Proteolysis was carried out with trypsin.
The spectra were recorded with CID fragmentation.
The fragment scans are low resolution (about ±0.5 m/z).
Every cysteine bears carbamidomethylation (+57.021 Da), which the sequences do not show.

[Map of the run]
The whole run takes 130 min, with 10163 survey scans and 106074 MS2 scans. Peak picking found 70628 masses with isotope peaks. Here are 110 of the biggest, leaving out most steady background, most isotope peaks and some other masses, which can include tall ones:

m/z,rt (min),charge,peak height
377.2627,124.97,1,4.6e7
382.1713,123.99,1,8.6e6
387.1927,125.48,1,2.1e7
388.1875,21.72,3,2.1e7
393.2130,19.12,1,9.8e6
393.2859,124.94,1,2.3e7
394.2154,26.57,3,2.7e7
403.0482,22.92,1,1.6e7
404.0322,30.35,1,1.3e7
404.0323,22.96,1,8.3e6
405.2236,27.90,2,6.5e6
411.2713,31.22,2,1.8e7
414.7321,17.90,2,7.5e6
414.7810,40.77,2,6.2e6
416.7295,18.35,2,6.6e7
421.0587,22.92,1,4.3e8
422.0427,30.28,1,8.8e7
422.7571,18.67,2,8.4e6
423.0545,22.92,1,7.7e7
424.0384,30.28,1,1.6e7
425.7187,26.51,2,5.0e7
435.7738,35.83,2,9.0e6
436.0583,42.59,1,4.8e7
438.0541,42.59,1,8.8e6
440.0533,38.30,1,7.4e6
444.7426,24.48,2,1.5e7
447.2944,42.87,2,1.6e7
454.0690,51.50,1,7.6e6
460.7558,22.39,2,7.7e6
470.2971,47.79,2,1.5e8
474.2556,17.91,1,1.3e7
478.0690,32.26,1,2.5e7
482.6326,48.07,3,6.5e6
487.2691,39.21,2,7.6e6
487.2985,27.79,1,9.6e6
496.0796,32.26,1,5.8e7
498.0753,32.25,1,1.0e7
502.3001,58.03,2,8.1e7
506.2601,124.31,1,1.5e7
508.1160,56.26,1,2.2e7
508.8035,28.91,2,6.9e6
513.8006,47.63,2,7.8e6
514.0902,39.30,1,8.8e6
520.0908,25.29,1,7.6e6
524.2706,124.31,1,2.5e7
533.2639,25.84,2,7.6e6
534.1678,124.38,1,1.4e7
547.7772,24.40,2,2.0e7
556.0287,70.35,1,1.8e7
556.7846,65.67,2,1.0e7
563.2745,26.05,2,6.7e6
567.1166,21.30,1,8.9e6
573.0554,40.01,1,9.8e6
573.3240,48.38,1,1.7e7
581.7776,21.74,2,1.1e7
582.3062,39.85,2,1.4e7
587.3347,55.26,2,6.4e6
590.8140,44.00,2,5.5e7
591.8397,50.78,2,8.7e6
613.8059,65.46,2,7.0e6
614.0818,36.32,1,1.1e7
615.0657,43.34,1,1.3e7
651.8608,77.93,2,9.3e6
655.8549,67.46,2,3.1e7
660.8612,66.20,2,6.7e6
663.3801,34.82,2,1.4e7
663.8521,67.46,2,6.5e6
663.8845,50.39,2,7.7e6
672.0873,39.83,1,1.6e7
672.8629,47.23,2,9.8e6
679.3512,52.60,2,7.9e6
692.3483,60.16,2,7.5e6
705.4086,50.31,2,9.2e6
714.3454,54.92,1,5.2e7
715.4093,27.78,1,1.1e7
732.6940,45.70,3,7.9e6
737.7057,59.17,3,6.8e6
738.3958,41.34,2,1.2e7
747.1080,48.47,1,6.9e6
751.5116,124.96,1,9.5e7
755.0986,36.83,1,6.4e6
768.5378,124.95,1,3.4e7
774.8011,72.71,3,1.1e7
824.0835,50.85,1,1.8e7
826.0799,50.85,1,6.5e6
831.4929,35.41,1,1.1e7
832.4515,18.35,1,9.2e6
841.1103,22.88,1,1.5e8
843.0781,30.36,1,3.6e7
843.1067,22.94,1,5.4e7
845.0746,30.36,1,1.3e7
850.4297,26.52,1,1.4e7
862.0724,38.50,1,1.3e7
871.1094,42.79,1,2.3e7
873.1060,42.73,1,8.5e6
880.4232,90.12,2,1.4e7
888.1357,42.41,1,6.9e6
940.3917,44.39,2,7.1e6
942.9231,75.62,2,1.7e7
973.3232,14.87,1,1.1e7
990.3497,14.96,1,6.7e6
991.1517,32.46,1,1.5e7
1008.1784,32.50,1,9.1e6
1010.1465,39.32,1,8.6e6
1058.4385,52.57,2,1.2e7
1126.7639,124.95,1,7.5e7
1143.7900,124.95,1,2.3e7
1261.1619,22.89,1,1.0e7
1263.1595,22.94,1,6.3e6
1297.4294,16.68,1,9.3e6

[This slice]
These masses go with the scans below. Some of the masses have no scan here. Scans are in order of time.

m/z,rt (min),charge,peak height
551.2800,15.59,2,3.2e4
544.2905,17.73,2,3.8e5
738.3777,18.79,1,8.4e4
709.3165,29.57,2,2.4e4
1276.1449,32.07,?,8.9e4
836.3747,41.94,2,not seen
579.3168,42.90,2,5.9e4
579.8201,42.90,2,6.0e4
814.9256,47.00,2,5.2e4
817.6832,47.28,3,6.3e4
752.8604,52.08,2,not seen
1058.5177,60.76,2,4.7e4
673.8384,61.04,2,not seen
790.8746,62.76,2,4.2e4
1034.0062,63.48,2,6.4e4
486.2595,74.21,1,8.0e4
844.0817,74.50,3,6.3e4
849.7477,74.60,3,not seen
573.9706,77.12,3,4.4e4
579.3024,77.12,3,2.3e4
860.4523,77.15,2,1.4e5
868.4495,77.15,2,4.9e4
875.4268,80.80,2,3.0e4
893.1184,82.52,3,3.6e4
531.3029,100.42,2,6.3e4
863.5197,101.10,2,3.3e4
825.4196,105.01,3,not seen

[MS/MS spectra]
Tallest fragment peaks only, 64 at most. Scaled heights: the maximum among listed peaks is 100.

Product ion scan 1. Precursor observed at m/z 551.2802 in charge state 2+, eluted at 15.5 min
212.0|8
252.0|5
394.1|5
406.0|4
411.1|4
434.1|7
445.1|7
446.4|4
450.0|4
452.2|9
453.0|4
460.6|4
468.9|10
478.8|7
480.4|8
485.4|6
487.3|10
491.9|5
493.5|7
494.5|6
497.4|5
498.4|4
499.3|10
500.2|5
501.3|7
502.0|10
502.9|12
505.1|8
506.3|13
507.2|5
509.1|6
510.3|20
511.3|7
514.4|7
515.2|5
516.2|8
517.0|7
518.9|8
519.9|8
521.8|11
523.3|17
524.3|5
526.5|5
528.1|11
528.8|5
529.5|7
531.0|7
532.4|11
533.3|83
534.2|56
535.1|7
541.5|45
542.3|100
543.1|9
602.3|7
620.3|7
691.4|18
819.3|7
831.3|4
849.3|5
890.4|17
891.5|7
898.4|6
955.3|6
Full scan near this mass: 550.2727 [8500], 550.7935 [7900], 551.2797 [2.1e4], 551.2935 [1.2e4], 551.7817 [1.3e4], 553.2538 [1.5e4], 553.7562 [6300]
Fragment assignments: y6 620.3, y7 +A 691.4, y8 +Q 819.3, y9 +A 890.4, y10²⁺ +N 502.9, b2 +PN 212.0, b4 +AQ 411.1, b9 898.4, b10 +G 955.3, y5-H2O 501.3, y6-H2O 602.3, b4-NH3 394.1, precursor-H2O²⁺ 542.3, precursor-NH3²⁺ 543.1, y9 M+1 891.5
Candidate: PNAQATTVDGK 0.99

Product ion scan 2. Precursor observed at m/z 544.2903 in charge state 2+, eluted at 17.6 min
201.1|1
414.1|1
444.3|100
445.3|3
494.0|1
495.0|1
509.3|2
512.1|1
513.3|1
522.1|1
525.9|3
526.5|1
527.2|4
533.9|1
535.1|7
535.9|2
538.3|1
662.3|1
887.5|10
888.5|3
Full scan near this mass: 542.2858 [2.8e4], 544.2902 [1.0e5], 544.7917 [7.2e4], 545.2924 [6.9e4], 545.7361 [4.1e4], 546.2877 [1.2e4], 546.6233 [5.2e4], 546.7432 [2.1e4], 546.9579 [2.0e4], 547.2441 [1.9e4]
Fragment assignments: y11 887.5, y11²⁺ 444.3, precursor-H2O²⁺ 535.1, y11 M+1 888.5
Candidate: VTPGAASAAAGSK 0.90

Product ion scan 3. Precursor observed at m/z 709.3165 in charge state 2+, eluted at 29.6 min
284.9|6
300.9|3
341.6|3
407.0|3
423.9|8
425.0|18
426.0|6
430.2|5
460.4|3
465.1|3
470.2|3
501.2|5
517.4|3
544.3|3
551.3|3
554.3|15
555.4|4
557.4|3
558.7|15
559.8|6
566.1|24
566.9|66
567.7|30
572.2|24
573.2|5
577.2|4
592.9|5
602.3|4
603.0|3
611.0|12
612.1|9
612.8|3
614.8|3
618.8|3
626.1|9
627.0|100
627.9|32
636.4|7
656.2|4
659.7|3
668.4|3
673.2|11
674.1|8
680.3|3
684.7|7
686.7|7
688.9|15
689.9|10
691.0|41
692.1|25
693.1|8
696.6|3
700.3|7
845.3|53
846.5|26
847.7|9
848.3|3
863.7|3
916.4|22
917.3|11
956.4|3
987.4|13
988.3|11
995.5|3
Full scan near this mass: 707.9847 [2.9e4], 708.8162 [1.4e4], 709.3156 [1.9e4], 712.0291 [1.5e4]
Fragment assignments: y9 845.3, y10 +A 916.4, y11 +A 987.4, b6 501.2, b7 +A 572.2, b7-H2O 554.3, b7-H2O M+1 555.4, b7 M+1 573.2, y9 M+1 846.5, y10 M+1 917.3
Candidate: GGDSLAAPDADDAGGK isolated at M+1 0.70; alternatively other 0.30

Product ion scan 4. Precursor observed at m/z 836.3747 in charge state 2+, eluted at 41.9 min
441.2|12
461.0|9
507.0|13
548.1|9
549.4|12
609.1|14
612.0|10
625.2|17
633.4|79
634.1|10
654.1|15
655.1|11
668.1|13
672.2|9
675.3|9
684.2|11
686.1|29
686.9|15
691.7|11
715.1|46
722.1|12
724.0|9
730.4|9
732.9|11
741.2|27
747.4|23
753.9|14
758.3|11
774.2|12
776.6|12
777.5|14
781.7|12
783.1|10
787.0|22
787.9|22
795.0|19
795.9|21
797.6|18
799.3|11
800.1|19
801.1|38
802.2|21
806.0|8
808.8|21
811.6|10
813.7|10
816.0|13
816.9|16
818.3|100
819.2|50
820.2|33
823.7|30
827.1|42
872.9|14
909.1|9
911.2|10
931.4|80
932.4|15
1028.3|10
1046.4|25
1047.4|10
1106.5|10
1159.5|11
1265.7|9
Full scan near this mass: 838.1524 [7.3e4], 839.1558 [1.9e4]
Fragment assignments: y7 747.4, y9 +PS 931.4, y10 +D 1046.4, y14²⁺ 715.1, b7 741.2, b6-NH3 609.1, precursor-H2O²⁺ 827.1, y9 M+1 932.4, y10 M+1 1047.4
Candidate: NEGPEVDPSAVTDDAR 0.90

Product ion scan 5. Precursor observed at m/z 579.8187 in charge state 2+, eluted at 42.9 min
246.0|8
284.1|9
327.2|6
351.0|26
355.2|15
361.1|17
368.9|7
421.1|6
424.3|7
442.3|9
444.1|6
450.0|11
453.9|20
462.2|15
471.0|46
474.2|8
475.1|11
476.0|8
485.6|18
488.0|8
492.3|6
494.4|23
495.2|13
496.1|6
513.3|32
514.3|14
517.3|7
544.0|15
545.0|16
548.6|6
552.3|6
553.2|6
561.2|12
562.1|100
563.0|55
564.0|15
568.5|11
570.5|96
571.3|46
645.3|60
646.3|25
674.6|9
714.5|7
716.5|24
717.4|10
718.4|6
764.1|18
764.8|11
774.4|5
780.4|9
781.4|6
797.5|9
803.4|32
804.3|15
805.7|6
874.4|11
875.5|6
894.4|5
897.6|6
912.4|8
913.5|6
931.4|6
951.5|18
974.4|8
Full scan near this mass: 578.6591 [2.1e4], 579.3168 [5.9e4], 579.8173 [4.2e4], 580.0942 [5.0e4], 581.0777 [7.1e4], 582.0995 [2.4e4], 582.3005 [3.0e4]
Fragment assignments: y2 +AR 246.0, y3 +D 361.1, y4 +I 474.2, y6 +GN 645.3, y7 +A 716.5, y8 +S 803.4, y9 +A 874.4, y10²⁺ +L 494.4, b3 +GLL 284.1, b4 +A 355.2, b5 +S 442.3, b6 +A 513.3, b9 +GNI 797.5, b10 +D 912.4, b5-H2O 424.3, b7-H2O 552.3, b9-NH3 780.4, b10-H2O 894.4, a4 327.2, precursor-H2O²⁺ 570.5, b6 M+1 514.3, y6 M+1 646.3, y7 M+1 717.4, y8 M+1 804.3, y9 M+1 875.5, b10 M+1 913.5
Candidate: GLLASAGNIDAR isolated at M+1 0.99

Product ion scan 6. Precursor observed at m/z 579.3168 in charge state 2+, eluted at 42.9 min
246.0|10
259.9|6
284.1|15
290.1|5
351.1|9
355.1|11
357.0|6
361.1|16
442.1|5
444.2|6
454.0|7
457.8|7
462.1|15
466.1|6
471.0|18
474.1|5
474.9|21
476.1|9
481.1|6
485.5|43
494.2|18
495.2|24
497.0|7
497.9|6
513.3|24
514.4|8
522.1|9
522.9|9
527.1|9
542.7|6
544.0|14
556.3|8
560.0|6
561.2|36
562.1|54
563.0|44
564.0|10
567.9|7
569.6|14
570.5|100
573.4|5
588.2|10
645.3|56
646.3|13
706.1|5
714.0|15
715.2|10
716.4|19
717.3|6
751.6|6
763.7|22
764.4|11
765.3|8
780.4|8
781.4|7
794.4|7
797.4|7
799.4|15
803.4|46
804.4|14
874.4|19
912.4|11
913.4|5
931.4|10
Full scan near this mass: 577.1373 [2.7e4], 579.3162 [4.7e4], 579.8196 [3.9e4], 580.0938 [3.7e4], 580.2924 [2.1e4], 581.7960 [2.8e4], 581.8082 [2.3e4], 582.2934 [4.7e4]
Fragment assignments: y2 +AR 246.0, y3 +D 361.1, y4 +I 474.1, y5 +N 588.2, y6 +G 645.3, y7 +A 716.4, y8 +S 803.4, y9 +A 874.4, y10²⁺ +L 494.2, b3 +GLL 284.1, b4 +A 355.1, b5 +S 442.1, b6 +A 513.3, b9 +GNI 797.4, b10 +D 912.4, b6-H2O 495.2, b9-NH3 780.4, precursor-H2O²⁺ 570.5, b6 M+1 514.4, y6 M+1 646.3, y7 M+1 717.3, y8 M+1 804.4, b10 M+1 913.4
Candidate: GLLASAGNIDAR 0.99

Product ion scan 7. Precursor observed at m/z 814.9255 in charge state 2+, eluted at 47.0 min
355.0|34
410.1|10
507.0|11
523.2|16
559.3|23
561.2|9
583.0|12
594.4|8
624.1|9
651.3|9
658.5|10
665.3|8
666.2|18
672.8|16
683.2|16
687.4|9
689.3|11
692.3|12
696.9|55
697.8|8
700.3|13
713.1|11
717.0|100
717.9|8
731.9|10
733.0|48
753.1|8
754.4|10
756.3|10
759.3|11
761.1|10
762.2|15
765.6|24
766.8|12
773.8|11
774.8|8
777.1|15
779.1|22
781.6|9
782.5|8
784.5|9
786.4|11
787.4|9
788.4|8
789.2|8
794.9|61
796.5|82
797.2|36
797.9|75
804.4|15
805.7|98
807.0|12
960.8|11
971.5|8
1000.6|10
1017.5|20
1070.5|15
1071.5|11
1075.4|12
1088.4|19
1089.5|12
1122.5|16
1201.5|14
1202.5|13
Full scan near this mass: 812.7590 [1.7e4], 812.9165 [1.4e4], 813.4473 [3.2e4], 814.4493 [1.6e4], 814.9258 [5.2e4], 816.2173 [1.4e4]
Fragment assignments: y5 561.2, y6 +Q 689.3, y7 +D 804.4, y9 +NV 1017.5, y10 +A 1088.4, y11 +L 1201.5, y10-H2O 1070.5, b4-NH3 410.1, b5-NH3 523.2, b6-NH3 594.4, precursor-H2O²⁺ 805.7, y10-H2O M+1 1071.5, y10 M+1 1089.5, y11 M+1 1202.5
Candidate: QQAVLANVDQVTGER isolated at M+1 0.99

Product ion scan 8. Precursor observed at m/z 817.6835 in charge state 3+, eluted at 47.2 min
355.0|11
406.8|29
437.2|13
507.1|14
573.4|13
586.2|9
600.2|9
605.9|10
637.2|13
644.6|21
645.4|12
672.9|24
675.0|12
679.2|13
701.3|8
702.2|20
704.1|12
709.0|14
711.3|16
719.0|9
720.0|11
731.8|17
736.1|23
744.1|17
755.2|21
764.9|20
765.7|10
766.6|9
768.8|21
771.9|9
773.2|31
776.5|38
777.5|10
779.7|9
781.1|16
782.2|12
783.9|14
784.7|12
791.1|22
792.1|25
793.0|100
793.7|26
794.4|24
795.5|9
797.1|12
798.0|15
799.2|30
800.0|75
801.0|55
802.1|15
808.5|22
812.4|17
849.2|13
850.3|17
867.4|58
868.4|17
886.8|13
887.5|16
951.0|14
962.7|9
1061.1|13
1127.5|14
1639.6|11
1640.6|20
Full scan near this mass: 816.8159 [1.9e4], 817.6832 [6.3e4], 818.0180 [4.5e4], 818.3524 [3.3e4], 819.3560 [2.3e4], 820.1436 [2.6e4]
Fragment assignments: y7 573.4, y8 +A 644.6, y10 +PA 812.4, y10²⁺ 406.8, y13 +EDA 1127.5, y18²⁺ 793.0, y20²⁺ +GM 886.8, y22²⁺ +GA 951.0, b7 679.2, b9 +GM 867.4, b17 1639.6, y10-H2O 794.4, b9-NH3 850.3, b16²⁺ or y18-NH3²⁺ 784.7, y10-H2O M+1 795.5, b9 M+1 868.4
Candidate: MYQGAGAGMPGGMDEDAPAASGGAGPK 0.90

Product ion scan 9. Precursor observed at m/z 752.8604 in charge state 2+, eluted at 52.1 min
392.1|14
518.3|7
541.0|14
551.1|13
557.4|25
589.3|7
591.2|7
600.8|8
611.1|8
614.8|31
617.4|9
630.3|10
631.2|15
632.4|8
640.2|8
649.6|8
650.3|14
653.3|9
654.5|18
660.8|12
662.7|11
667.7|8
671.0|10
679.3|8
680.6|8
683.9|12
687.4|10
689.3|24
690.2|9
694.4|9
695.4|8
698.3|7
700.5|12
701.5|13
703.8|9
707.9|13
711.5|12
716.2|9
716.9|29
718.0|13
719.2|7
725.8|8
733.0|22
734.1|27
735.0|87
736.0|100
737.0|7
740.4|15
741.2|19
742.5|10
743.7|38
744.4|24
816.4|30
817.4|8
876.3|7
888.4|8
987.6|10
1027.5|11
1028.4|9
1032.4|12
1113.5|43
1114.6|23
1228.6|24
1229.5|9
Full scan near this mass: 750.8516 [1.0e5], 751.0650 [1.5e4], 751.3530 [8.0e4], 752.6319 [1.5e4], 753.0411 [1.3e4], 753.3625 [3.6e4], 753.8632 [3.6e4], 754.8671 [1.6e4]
Fragment assignments: y6 630.3, y8 +GE 816.4, y11 +PAE 1113.5, y11²⁺ 557.4, y12 +D 1228.6, y12²⁺ 614.8, y13²⁺ +E 679.3, b3 +FED 392.1, b6 +PAE 689.3, precursor-H2O²⁺ 743.7, b6 M+1 690.2, y8 M+1 817.4, y11 M+1 1114.6, y12 M+1 1229.5
Candidate: FEDPAEGEDALIAK 0.90

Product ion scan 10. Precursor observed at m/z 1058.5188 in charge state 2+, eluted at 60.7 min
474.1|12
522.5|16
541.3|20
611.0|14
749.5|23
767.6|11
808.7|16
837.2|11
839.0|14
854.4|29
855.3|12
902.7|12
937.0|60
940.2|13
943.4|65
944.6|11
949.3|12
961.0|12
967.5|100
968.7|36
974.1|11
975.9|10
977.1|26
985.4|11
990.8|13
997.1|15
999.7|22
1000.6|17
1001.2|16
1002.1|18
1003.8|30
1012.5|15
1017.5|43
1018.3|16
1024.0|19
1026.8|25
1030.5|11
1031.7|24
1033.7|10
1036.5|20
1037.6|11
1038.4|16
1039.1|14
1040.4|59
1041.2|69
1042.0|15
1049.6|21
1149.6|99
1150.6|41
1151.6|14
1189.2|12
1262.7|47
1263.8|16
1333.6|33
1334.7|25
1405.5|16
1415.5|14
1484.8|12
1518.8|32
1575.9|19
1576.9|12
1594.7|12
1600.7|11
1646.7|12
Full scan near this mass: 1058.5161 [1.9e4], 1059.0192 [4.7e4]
Fragment assignments: y4 522.5, y6 +QV 749.5, y10 1149.6, y11 +L 1262.7, y12 +A 1333.6, y15 +GGA 1518.8, y16 +G 1575.9, y17 +A 1646.7, y19²⁺ +PE 937.0, b6 541.3, b11 854.4, b12 +L 967.5, b18 1594.7, b13-H2O 1036.5, precursor-H2O²⁺ 1049.6, b11 M+1 855.3, b12 M+1 968.7, b13-H2O M+1 1037.6, y10 M+1 1150.6, y11 M+1 1263.8, y12 M+1 1334.7, y16 M+1 1576.9
Candidate: AGDPEAGGGAALSPTDQVLFSR 0.90

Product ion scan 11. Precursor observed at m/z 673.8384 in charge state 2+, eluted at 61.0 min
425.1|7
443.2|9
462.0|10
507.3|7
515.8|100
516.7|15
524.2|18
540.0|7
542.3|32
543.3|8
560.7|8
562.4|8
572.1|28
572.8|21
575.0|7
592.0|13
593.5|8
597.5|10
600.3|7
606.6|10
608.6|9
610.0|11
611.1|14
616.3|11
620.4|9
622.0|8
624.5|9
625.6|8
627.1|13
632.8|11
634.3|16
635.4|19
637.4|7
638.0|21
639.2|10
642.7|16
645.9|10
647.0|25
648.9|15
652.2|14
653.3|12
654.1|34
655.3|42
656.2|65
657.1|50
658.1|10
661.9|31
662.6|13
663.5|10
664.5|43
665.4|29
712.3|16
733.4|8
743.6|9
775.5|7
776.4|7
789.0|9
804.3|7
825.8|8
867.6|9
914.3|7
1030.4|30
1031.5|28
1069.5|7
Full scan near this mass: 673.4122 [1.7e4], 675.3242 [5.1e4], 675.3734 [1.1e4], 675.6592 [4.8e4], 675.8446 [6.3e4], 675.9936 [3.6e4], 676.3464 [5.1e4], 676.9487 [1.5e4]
Fragment assignments: y6 634.3, y8 +GL 804.3, y10 +PE 1030.4, y10²⁺ 515.8, y12²⁺ +ML 638.0, b5 542.3, b7 +GL 712.3, b5-H2O 524.2, precursor-H2O²⁺ 664.5, b5 M+1 543.3
Candidate: AMLPEGLPAGMMK isolated at M+1 0.65; alternatively other 0.35

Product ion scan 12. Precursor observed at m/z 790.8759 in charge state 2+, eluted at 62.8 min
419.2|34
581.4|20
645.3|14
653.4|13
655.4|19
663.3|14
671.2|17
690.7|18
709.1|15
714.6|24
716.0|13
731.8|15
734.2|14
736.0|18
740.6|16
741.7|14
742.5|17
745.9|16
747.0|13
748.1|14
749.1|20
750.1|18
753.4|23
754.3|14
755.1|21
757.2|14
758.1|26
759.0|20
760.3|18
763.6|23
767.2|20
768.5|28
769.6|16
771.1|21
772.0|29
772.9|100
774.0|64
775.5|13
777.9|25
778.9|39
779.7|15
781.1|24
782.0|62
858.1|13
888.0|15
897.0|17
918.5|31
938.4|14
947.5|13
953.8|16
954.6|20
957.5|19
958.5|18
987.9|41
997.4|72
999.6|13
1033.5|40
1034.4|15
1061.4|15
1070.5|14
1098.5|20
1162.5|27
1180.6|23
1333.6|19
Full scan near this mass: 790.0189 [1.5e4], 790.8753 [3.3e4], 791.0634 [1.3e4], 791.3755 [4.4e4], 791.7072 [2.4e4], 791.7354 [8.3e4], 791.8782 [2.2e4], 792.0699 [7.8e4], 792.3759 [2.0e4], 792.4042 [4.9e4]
Fragment assignments: y4 419.2, y7 +DLI 760.3, y9 +GT 918.5, y10 +D 1033.5, y11 +F 1180.6, y12²⁺ +E 655.4, b6 663.3, b11 1162.5, b13 +GN 1333.6, y6 or b6-H2O 645.3, precursor-H2O²⁺ 782.0, y10 M+1 1034.4
Candidate: DGVEFDGTDLIGNTK 0.99

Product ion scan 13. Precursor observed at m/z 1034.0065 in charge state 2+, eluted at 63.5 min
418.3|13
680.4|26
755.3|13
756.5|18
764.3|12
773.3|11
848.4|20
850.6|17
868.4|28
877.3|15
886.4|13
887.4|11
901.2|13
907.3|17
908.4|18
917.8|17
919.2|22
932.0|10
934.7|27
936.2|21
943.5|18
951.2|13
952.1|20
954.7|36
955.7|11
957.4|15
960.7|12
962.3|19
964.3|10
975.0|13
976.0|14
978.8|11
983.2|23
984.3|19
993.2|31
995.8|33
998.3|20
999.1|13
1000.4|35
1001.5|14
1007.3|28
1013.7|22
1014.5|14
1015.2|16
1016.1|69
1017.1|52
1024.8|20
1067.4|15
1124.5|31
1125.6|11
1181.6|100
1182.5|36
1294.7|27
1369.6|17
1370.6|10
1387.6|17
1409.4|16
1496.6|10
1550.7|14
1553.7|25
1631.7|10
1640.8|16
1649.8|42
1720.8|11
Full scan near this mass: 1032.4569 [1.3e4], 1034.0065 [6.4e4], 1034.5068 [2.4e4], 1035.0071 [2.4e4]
Fragment assignments: y4 418.3, y6 +YV 680.4, y9 +CNL 1067.4, y10 +G 1124.5, y11 +G 1181.6, y12 +L 1294.7, y14 +SD 1496.6, y15 +G 1553.7, y16 +S 1640.8, y17²⁺ +L 877.3, b8 773.3, b9 +L 886.4, b10 +G 943.5, b11 +G 1000.4, b14 +CNL 1387.6, b15 +Y 1550.7, b16 +V 1649.8, b17 +A 1720.8, b8-H2O 755.3, b9-H2O 868.4, b14-H2O 1369.6, b16-H2O 1631.7, b11 M+1 1001.5, y10 M+1 1125.6, y11 M+1 1182.5, b14-H2O M+1 1370.6
Candidate: ALELSGSDLGGCNLYVAEAK 0.99

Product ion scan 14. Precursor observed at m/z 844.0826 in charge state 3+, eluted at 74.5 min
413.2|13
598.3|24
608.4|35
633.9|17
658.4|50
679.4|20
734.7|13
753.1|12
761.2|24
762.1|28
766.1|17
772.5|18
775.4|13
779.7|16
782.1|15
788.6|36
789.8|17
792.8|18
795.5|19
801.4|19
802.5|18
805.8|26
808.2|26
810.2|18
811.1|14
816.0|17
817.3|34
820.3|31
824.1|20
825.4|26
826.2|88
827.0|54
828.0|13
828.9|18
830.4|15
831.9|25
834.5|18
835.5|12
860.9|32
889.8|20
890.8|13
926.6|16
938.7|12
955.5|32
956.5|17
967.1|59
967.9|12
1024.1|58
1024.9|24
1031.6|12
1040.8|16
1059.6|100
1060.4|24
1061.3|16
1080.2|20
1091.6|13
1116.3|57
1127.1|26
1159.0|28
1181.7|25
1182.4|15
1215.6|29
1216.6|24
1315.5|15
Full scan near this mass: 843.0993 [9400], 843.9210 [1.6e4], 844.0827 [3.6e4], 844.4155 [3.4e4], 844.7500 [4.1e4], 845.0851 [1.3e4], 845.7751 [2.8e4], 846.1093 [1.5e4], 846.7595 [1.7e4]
Fragment assignments: y5 608.4, y6 +A 679.4, y8 +IY 955.5, y10 +PY 1215.6, y14²⁺ 860.9, y16²⁺ +PD 967.1, y17²⁺ +N 1024.1, y18²⁺ +A 1059.6, y19²⁺ +I 1116.3, y20²⁺ +M 1181.7, b4 413.2, b6 +AN 598.3, b12 1315.5, b12²⁺ 658.4, b14²⁺ +PY 788.6, b16²⁺ +IY 926.6, y7-NH3 825.4, y8 M+1 956.5, y10 M+1 1216.6
Candidate: APMIANPDFKDDPYIYAFNSLK 0.90

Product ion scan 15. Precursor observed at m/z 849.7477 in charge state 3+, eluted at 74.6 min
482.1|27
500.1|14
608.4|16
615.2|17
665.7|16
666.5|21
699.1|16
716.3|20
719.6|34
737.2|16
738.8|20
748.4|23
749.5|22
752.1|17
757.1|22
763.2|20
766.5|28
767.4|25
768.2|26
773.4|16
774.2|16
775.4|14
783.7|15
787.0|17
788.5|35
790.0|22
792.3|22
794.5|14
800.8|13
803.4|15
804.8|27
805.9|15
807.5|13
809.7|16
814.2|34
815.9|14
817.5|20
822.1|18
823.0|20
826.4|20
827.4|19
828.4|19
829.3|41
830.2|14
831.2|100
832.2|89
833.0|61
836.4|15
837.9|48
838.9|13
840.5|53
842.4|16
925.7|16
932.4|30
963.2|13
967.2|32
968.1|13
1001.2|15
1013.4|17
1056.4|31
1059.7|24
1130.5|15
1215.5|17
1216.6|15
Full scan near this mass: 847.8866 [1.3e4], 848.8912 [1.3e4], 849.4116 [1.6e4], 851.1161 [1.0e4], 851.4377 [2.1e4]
Fragment assignments: y5 608.4, y7 +YA 842.4, y10 +PYI 1215.5, y16²⁺ 967.2, y18²⁺ +AN 1059.7, b8 826.4
Candidate: APM[Oxidation]IANPDFKDDPYIYAFNSLK isolated at M+1 0.40; alternatively other 0.60

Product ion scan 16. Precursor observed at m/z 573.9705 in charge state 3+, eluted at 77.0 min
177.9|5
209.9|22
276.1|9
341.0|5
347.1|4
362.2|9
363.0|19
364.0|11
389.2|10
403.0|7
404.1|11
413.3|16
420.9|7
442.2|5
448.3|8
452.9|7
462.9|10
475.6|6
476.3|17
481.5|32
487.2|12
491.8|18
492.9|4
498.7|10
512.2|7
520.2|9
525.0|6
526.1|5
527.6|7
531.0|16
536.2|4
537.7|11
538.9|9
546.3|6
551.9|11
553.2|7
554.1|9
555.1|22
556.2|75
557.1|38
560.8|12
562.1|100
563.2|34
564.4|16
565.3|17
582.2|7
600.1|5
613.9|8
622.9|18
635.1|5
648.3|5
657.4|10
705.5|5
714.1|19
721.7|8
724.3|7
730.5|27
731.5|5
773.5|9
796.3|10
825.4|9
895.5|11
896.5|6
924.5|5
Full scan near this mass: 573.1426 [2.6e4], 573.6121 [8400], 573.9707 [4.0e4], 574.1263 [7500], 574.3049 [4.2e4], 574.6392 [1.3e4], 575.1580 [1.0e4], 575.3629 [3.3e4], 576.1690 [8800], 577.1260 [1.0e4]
Fragment assignments: y2 +TR 276.1, y3 +L 389.2, y4 +S 476.3, y6 +FT 724.3, y7 +T 825.4, y7²⁺ 413.3, y8 +V 924.5, y8²⁺ 462.9, y9²⁺ +V 512.2, y10²⁺ +P 560.8, y13²⁺ +PLE 730.5, b5 600.1, b8 +PVV 895.5, b8²⁺ 448.3, b9²⁺ +T 498.7, b11²⁺ +FT 622.9, b14²⁺ +SLT 773.5, b5-H2O 582.2, b11-H2O²⁺ 613.9, b12-H2O²⁺ 657.4, b13-H2O²⁺ 714.1, b7 or y14²⁺ 796.3, b8 M+1 896.5
Candidate: EMPLEPVVTFTSLTR 0.99

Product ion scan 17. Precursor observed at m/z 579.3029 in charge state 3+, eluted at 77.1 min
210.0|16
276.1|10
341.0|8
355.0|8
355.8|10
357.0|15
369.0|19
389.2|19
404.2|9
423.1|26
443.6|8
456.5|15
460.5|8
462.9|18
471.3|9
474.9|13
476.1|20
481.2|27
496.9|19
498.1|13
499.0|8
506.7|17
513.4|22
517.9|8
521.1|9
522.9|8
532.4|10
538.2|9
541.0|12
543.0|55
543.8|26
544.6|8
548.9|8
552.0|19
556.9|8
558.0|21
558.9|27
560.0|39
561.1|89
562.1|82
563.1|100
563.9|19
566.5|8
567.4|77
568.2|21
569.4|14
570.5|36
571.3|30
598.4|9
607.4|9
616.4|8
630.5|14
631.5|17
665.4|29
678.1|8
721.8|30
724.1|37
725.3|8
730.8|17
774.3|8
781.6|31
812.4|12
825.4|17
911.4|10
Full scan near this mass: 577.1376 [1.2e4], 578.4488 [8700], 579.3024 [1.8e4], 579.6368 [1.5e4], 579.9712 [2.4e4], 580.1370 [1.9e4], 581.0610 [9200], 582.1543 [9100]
Relative to scan 16, the neutral mass is about 16.00 Da heavier. Recurring here: that scan's y2, y3, y4, y6, y7, y8²⁺ and y10²⁺. Moved by the same mass, divided by the ion's charge: scan 16's b8 to 911.4, b9²⁺ to 506.7, b14²⁺ to 781.6.
Fragment assignments: y2 +TR 276.1, y3 +L 389.2, y4 +S 476.1, y6 +FT 724.1, y7 +T 825.4, y8²⁺ +V 462.9, y10²⁺ +PV 561.1, b7 812.4, b8 +V 911.4, b9²⁺ +T 506.7, b14²⁺ 781.6, b13²⁺ or y13²⁺ 730.8, y6 M+1 725.3
Candidate: EM[Oxidation]PLEPVVTFTSLTR 0.99

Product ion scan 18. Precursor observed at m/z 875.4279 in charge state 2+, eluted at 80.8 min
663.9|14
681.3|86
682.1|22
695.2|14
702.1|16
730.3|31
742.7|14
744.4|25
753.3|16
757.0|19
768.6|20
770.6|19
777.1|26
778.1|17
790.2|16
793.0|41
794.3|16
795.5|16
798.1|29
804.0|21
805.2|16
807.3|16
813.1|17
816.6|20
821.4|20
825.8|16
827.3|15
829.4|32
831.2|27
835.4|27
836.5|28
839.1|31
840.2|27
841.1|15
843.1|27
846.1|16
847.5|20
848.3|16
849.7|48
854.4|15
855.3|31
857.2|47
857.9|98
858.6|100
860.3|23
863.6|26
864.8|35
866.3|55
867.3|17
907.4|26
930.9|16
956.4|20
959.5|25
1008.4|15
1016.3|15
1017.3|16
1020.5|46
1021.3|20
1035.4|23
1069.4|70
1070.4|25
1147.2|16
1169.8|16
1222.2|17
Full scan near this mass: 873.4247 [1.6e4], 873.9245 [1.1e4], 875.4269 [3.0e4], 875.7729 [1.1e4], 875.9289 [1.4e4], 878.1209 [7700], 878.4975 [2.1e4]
Fragment assignments: y6 681.3, y7 +L 794.3, y8 +L 907.4, y9 +L 1020.5, b7 730.3, b9 +LL 956.4, b10 +L 1069.4, precursor-H2O²⁺ 866.3, y9 M+1 1021.3, b10 M+1 1070.4
Candidate: DMDSPAILLLGDNYGR 0.90

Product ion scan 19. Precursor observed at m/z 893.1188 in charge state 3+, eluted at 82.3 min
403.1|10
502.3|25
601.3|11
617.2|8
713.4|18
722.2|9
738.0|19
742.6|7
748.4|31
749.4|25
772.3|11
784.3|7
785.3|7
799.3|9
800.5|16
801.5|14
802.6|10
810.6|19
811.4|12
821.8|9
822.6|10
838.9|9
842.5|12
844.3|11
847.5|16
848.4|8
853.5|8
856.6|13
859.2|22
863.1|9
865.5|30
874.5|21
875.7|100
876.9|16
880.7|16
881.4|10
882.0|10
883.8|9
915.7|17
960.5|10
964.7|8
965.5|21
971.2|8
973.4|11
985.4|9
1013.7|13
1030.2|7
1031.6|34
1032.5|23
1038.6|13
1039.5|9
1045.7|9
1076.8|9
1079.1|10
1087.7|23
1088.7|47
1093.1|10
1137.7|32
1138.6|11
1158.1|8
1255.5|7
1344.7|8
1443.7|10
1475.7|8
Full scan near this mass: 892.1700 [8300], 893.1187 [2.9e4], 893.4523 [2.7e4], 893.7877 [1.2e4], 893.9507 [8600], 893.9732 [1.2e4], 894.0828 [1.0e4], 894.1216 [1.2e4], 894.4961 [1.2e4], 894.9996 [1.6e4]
Fragment assignments: y3 +QQK 403.1, y4 +V 502.3, y5 +V 601.3, y6 +F 748.4, y7 +V 847.5, y22²⁺ 1158.1, b10 1031.6, b13 +PDT 1344.7, b14 +V 1443.7, b14²⁺ 722.2, b18²⁺ 915.7, b20²⁺ +VF 1038.6, b22²⁺ +VV 1137.7, b14-H2O²⁺ 713.4, b21-H2O²⁺ 1079.1, y16²⁺ or b17²⁺ 859.2, y8 or b9 960.5, y7 M+1 848.4, b10 M+1 1032.5
Candidate: ITFPGEADEAPDTVTGDIVFVVQQK isolated at M+1 0.90

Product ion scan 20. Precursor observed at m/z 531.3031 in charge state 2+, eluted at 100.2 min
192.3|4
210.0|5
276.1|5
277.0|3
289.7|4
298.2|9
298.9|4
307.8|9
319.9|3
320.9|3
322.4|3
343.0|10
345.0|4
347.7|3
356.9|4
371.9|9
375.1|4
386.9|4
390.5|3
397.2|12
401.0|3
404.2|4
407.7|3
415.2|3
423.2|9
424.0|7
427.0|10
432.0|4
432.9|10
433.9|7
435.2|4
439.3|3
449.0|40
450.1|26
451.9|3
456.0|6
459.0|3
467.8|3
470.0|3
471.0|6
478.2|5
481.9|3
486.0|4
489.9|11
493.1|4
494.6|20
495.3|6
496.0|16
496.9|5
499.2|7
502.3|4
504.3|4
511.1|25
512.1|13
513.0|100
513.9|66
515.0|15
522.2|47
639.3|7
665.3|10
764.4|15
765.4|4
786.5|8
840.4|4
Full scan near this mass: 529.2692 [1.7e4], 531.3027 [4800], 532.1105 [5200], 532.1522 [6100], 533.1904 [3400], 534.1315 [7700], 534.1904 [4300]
Fragment assignments: y2 +TR 276.1, y3 +F 423.2, y5 +EL 665.3, y6 +V 764.4, b3 +[Acetyl]-AAL 298.2, b4 +V 397.2, b6 +EL 639.3, b7 +F 786.5, precursor-H2O²⁺ 522.2, y6 M+1 765.4
Candidate: [Acetyl]-AALVELFTR 0.45; alternatively other 0.55

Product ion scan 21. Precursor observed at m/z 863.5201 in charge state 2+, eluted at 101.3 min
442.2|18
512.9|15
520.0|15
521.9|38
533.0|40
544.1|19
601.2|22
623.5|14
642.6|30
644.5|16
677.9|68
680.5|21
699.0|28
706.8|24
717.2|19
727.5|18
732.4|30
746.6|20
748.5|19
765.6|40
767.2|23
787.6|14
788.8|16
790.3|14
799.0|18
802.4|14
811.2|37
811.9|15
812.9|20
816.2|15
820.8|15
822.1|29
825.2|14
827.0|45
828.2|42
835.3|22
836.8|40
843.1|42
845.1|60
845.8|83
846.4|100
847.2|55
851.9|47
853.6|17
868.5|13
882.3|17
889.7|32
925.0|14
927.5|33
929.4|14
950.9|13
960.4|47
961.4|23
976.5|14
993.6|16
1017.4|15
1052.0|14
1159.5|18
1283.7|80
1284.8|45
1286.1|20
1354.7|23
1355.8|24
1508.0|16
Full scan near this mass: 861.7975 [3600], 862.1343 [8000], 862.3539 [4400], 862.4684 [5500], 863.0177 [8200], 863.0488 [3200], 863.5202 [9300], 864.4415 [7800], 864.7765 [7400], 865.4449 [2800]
Fragment assignments: y6 732.4, y8 +DL 960.4, y11 +PLL 1283.7, y11²⁺ 642.6, y12 +A 1354.7, y12²⁺ 677.9, y13²⁺ +V 727.5, b5 442.2, b8 +PLL 765.6, b10 +DL 993.6, y8 M+1 961.4, y11 M+1 1284.8, y12 M+1 1355.8
Candidate: SALVAPLLDLPLSFLR isolated at M+1 0.90

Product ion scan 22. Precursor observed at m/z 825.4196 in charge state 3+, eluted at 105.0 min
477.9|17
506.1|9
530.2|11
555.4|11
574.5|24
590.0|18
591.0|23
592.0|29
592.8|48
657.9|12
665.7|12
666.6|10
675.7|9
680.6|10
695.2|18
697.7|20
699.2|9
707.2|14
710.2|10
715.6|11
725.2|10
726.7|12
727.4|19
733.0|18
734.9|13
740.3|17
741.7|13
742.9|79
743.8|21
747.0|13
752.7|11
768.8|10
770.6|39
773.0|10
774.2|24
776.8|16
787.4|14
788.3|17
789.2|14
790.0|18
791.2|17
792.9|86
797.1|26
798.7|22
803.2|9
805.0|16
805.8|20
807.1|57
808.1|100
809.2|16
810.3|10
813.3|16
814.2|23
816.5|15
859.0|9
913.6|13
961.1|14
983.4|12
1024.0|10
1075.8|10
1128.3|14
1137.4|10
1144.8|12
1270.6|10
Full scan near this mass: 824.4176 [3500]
Fragment assignments: no assignments
Candidate: unidentified

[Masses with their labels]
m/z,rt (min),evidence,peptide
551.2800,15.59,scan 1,PNAQATTVDGK
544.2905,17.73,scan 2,VTPGAASAAAGSK
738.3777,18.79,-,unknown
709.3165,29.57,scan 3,GGDSLAAPDADDAGGK isolated at M+1 (uncertain)
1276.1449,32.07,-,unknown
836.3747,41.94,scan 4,NEGPEVDPSAVTDDAR
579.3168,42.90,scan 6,GLLASAGNIDAR
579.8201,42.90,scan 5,GLLASAGNIDAR isolated at M+1
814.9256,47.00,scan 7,QQAVLANVDQVTGER isolated at M+1
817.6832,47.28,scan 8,MYQGAGAGMPGGMDEDAPAASGGAGPK
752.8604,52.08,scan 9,FEDPAEGEDALIAK
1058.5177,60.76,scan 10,AGDPEAGGGAALSPTDQVLFSR
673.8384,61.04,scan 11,AMLPEGLPAGMMK isolated at M+1 (uncertain)
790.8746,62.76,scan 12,DGVEFDGTDLIGNTK
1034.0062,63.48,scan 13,ALELSGSDLGGCNLYVAEAK
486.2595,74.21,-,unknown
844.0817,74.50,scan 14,APMIANPDFKDDPYIYAFNSLK
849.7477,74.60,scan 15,APM[Oxidation]IANPDFKDDPYIYAFNSLK isolated at M+1 (only a guess)
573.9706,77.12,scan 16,EMPLEPVVTFTSLTR
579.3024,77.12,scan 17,EM[Oxidation]PLEPVVTFTSLTR
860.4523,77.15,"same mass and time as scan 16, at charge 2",EMPLEPVVTFTSLTR
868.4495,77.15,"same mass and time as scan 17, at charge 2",EM[Oxidation]PLEPVVTFTSLTR
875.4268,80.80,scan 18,DMDSPAILLLGDNYGR
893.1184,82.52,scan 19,ITFPGEADEAPDTVTGDIVFVVQQK isolated at M+1
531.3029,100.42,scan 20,[Acetyl]-AALVELFTR (only a guess)
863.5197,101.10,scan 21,SALVAPLLDLPLSFLR isolated at M+1
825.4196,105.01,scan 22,unknown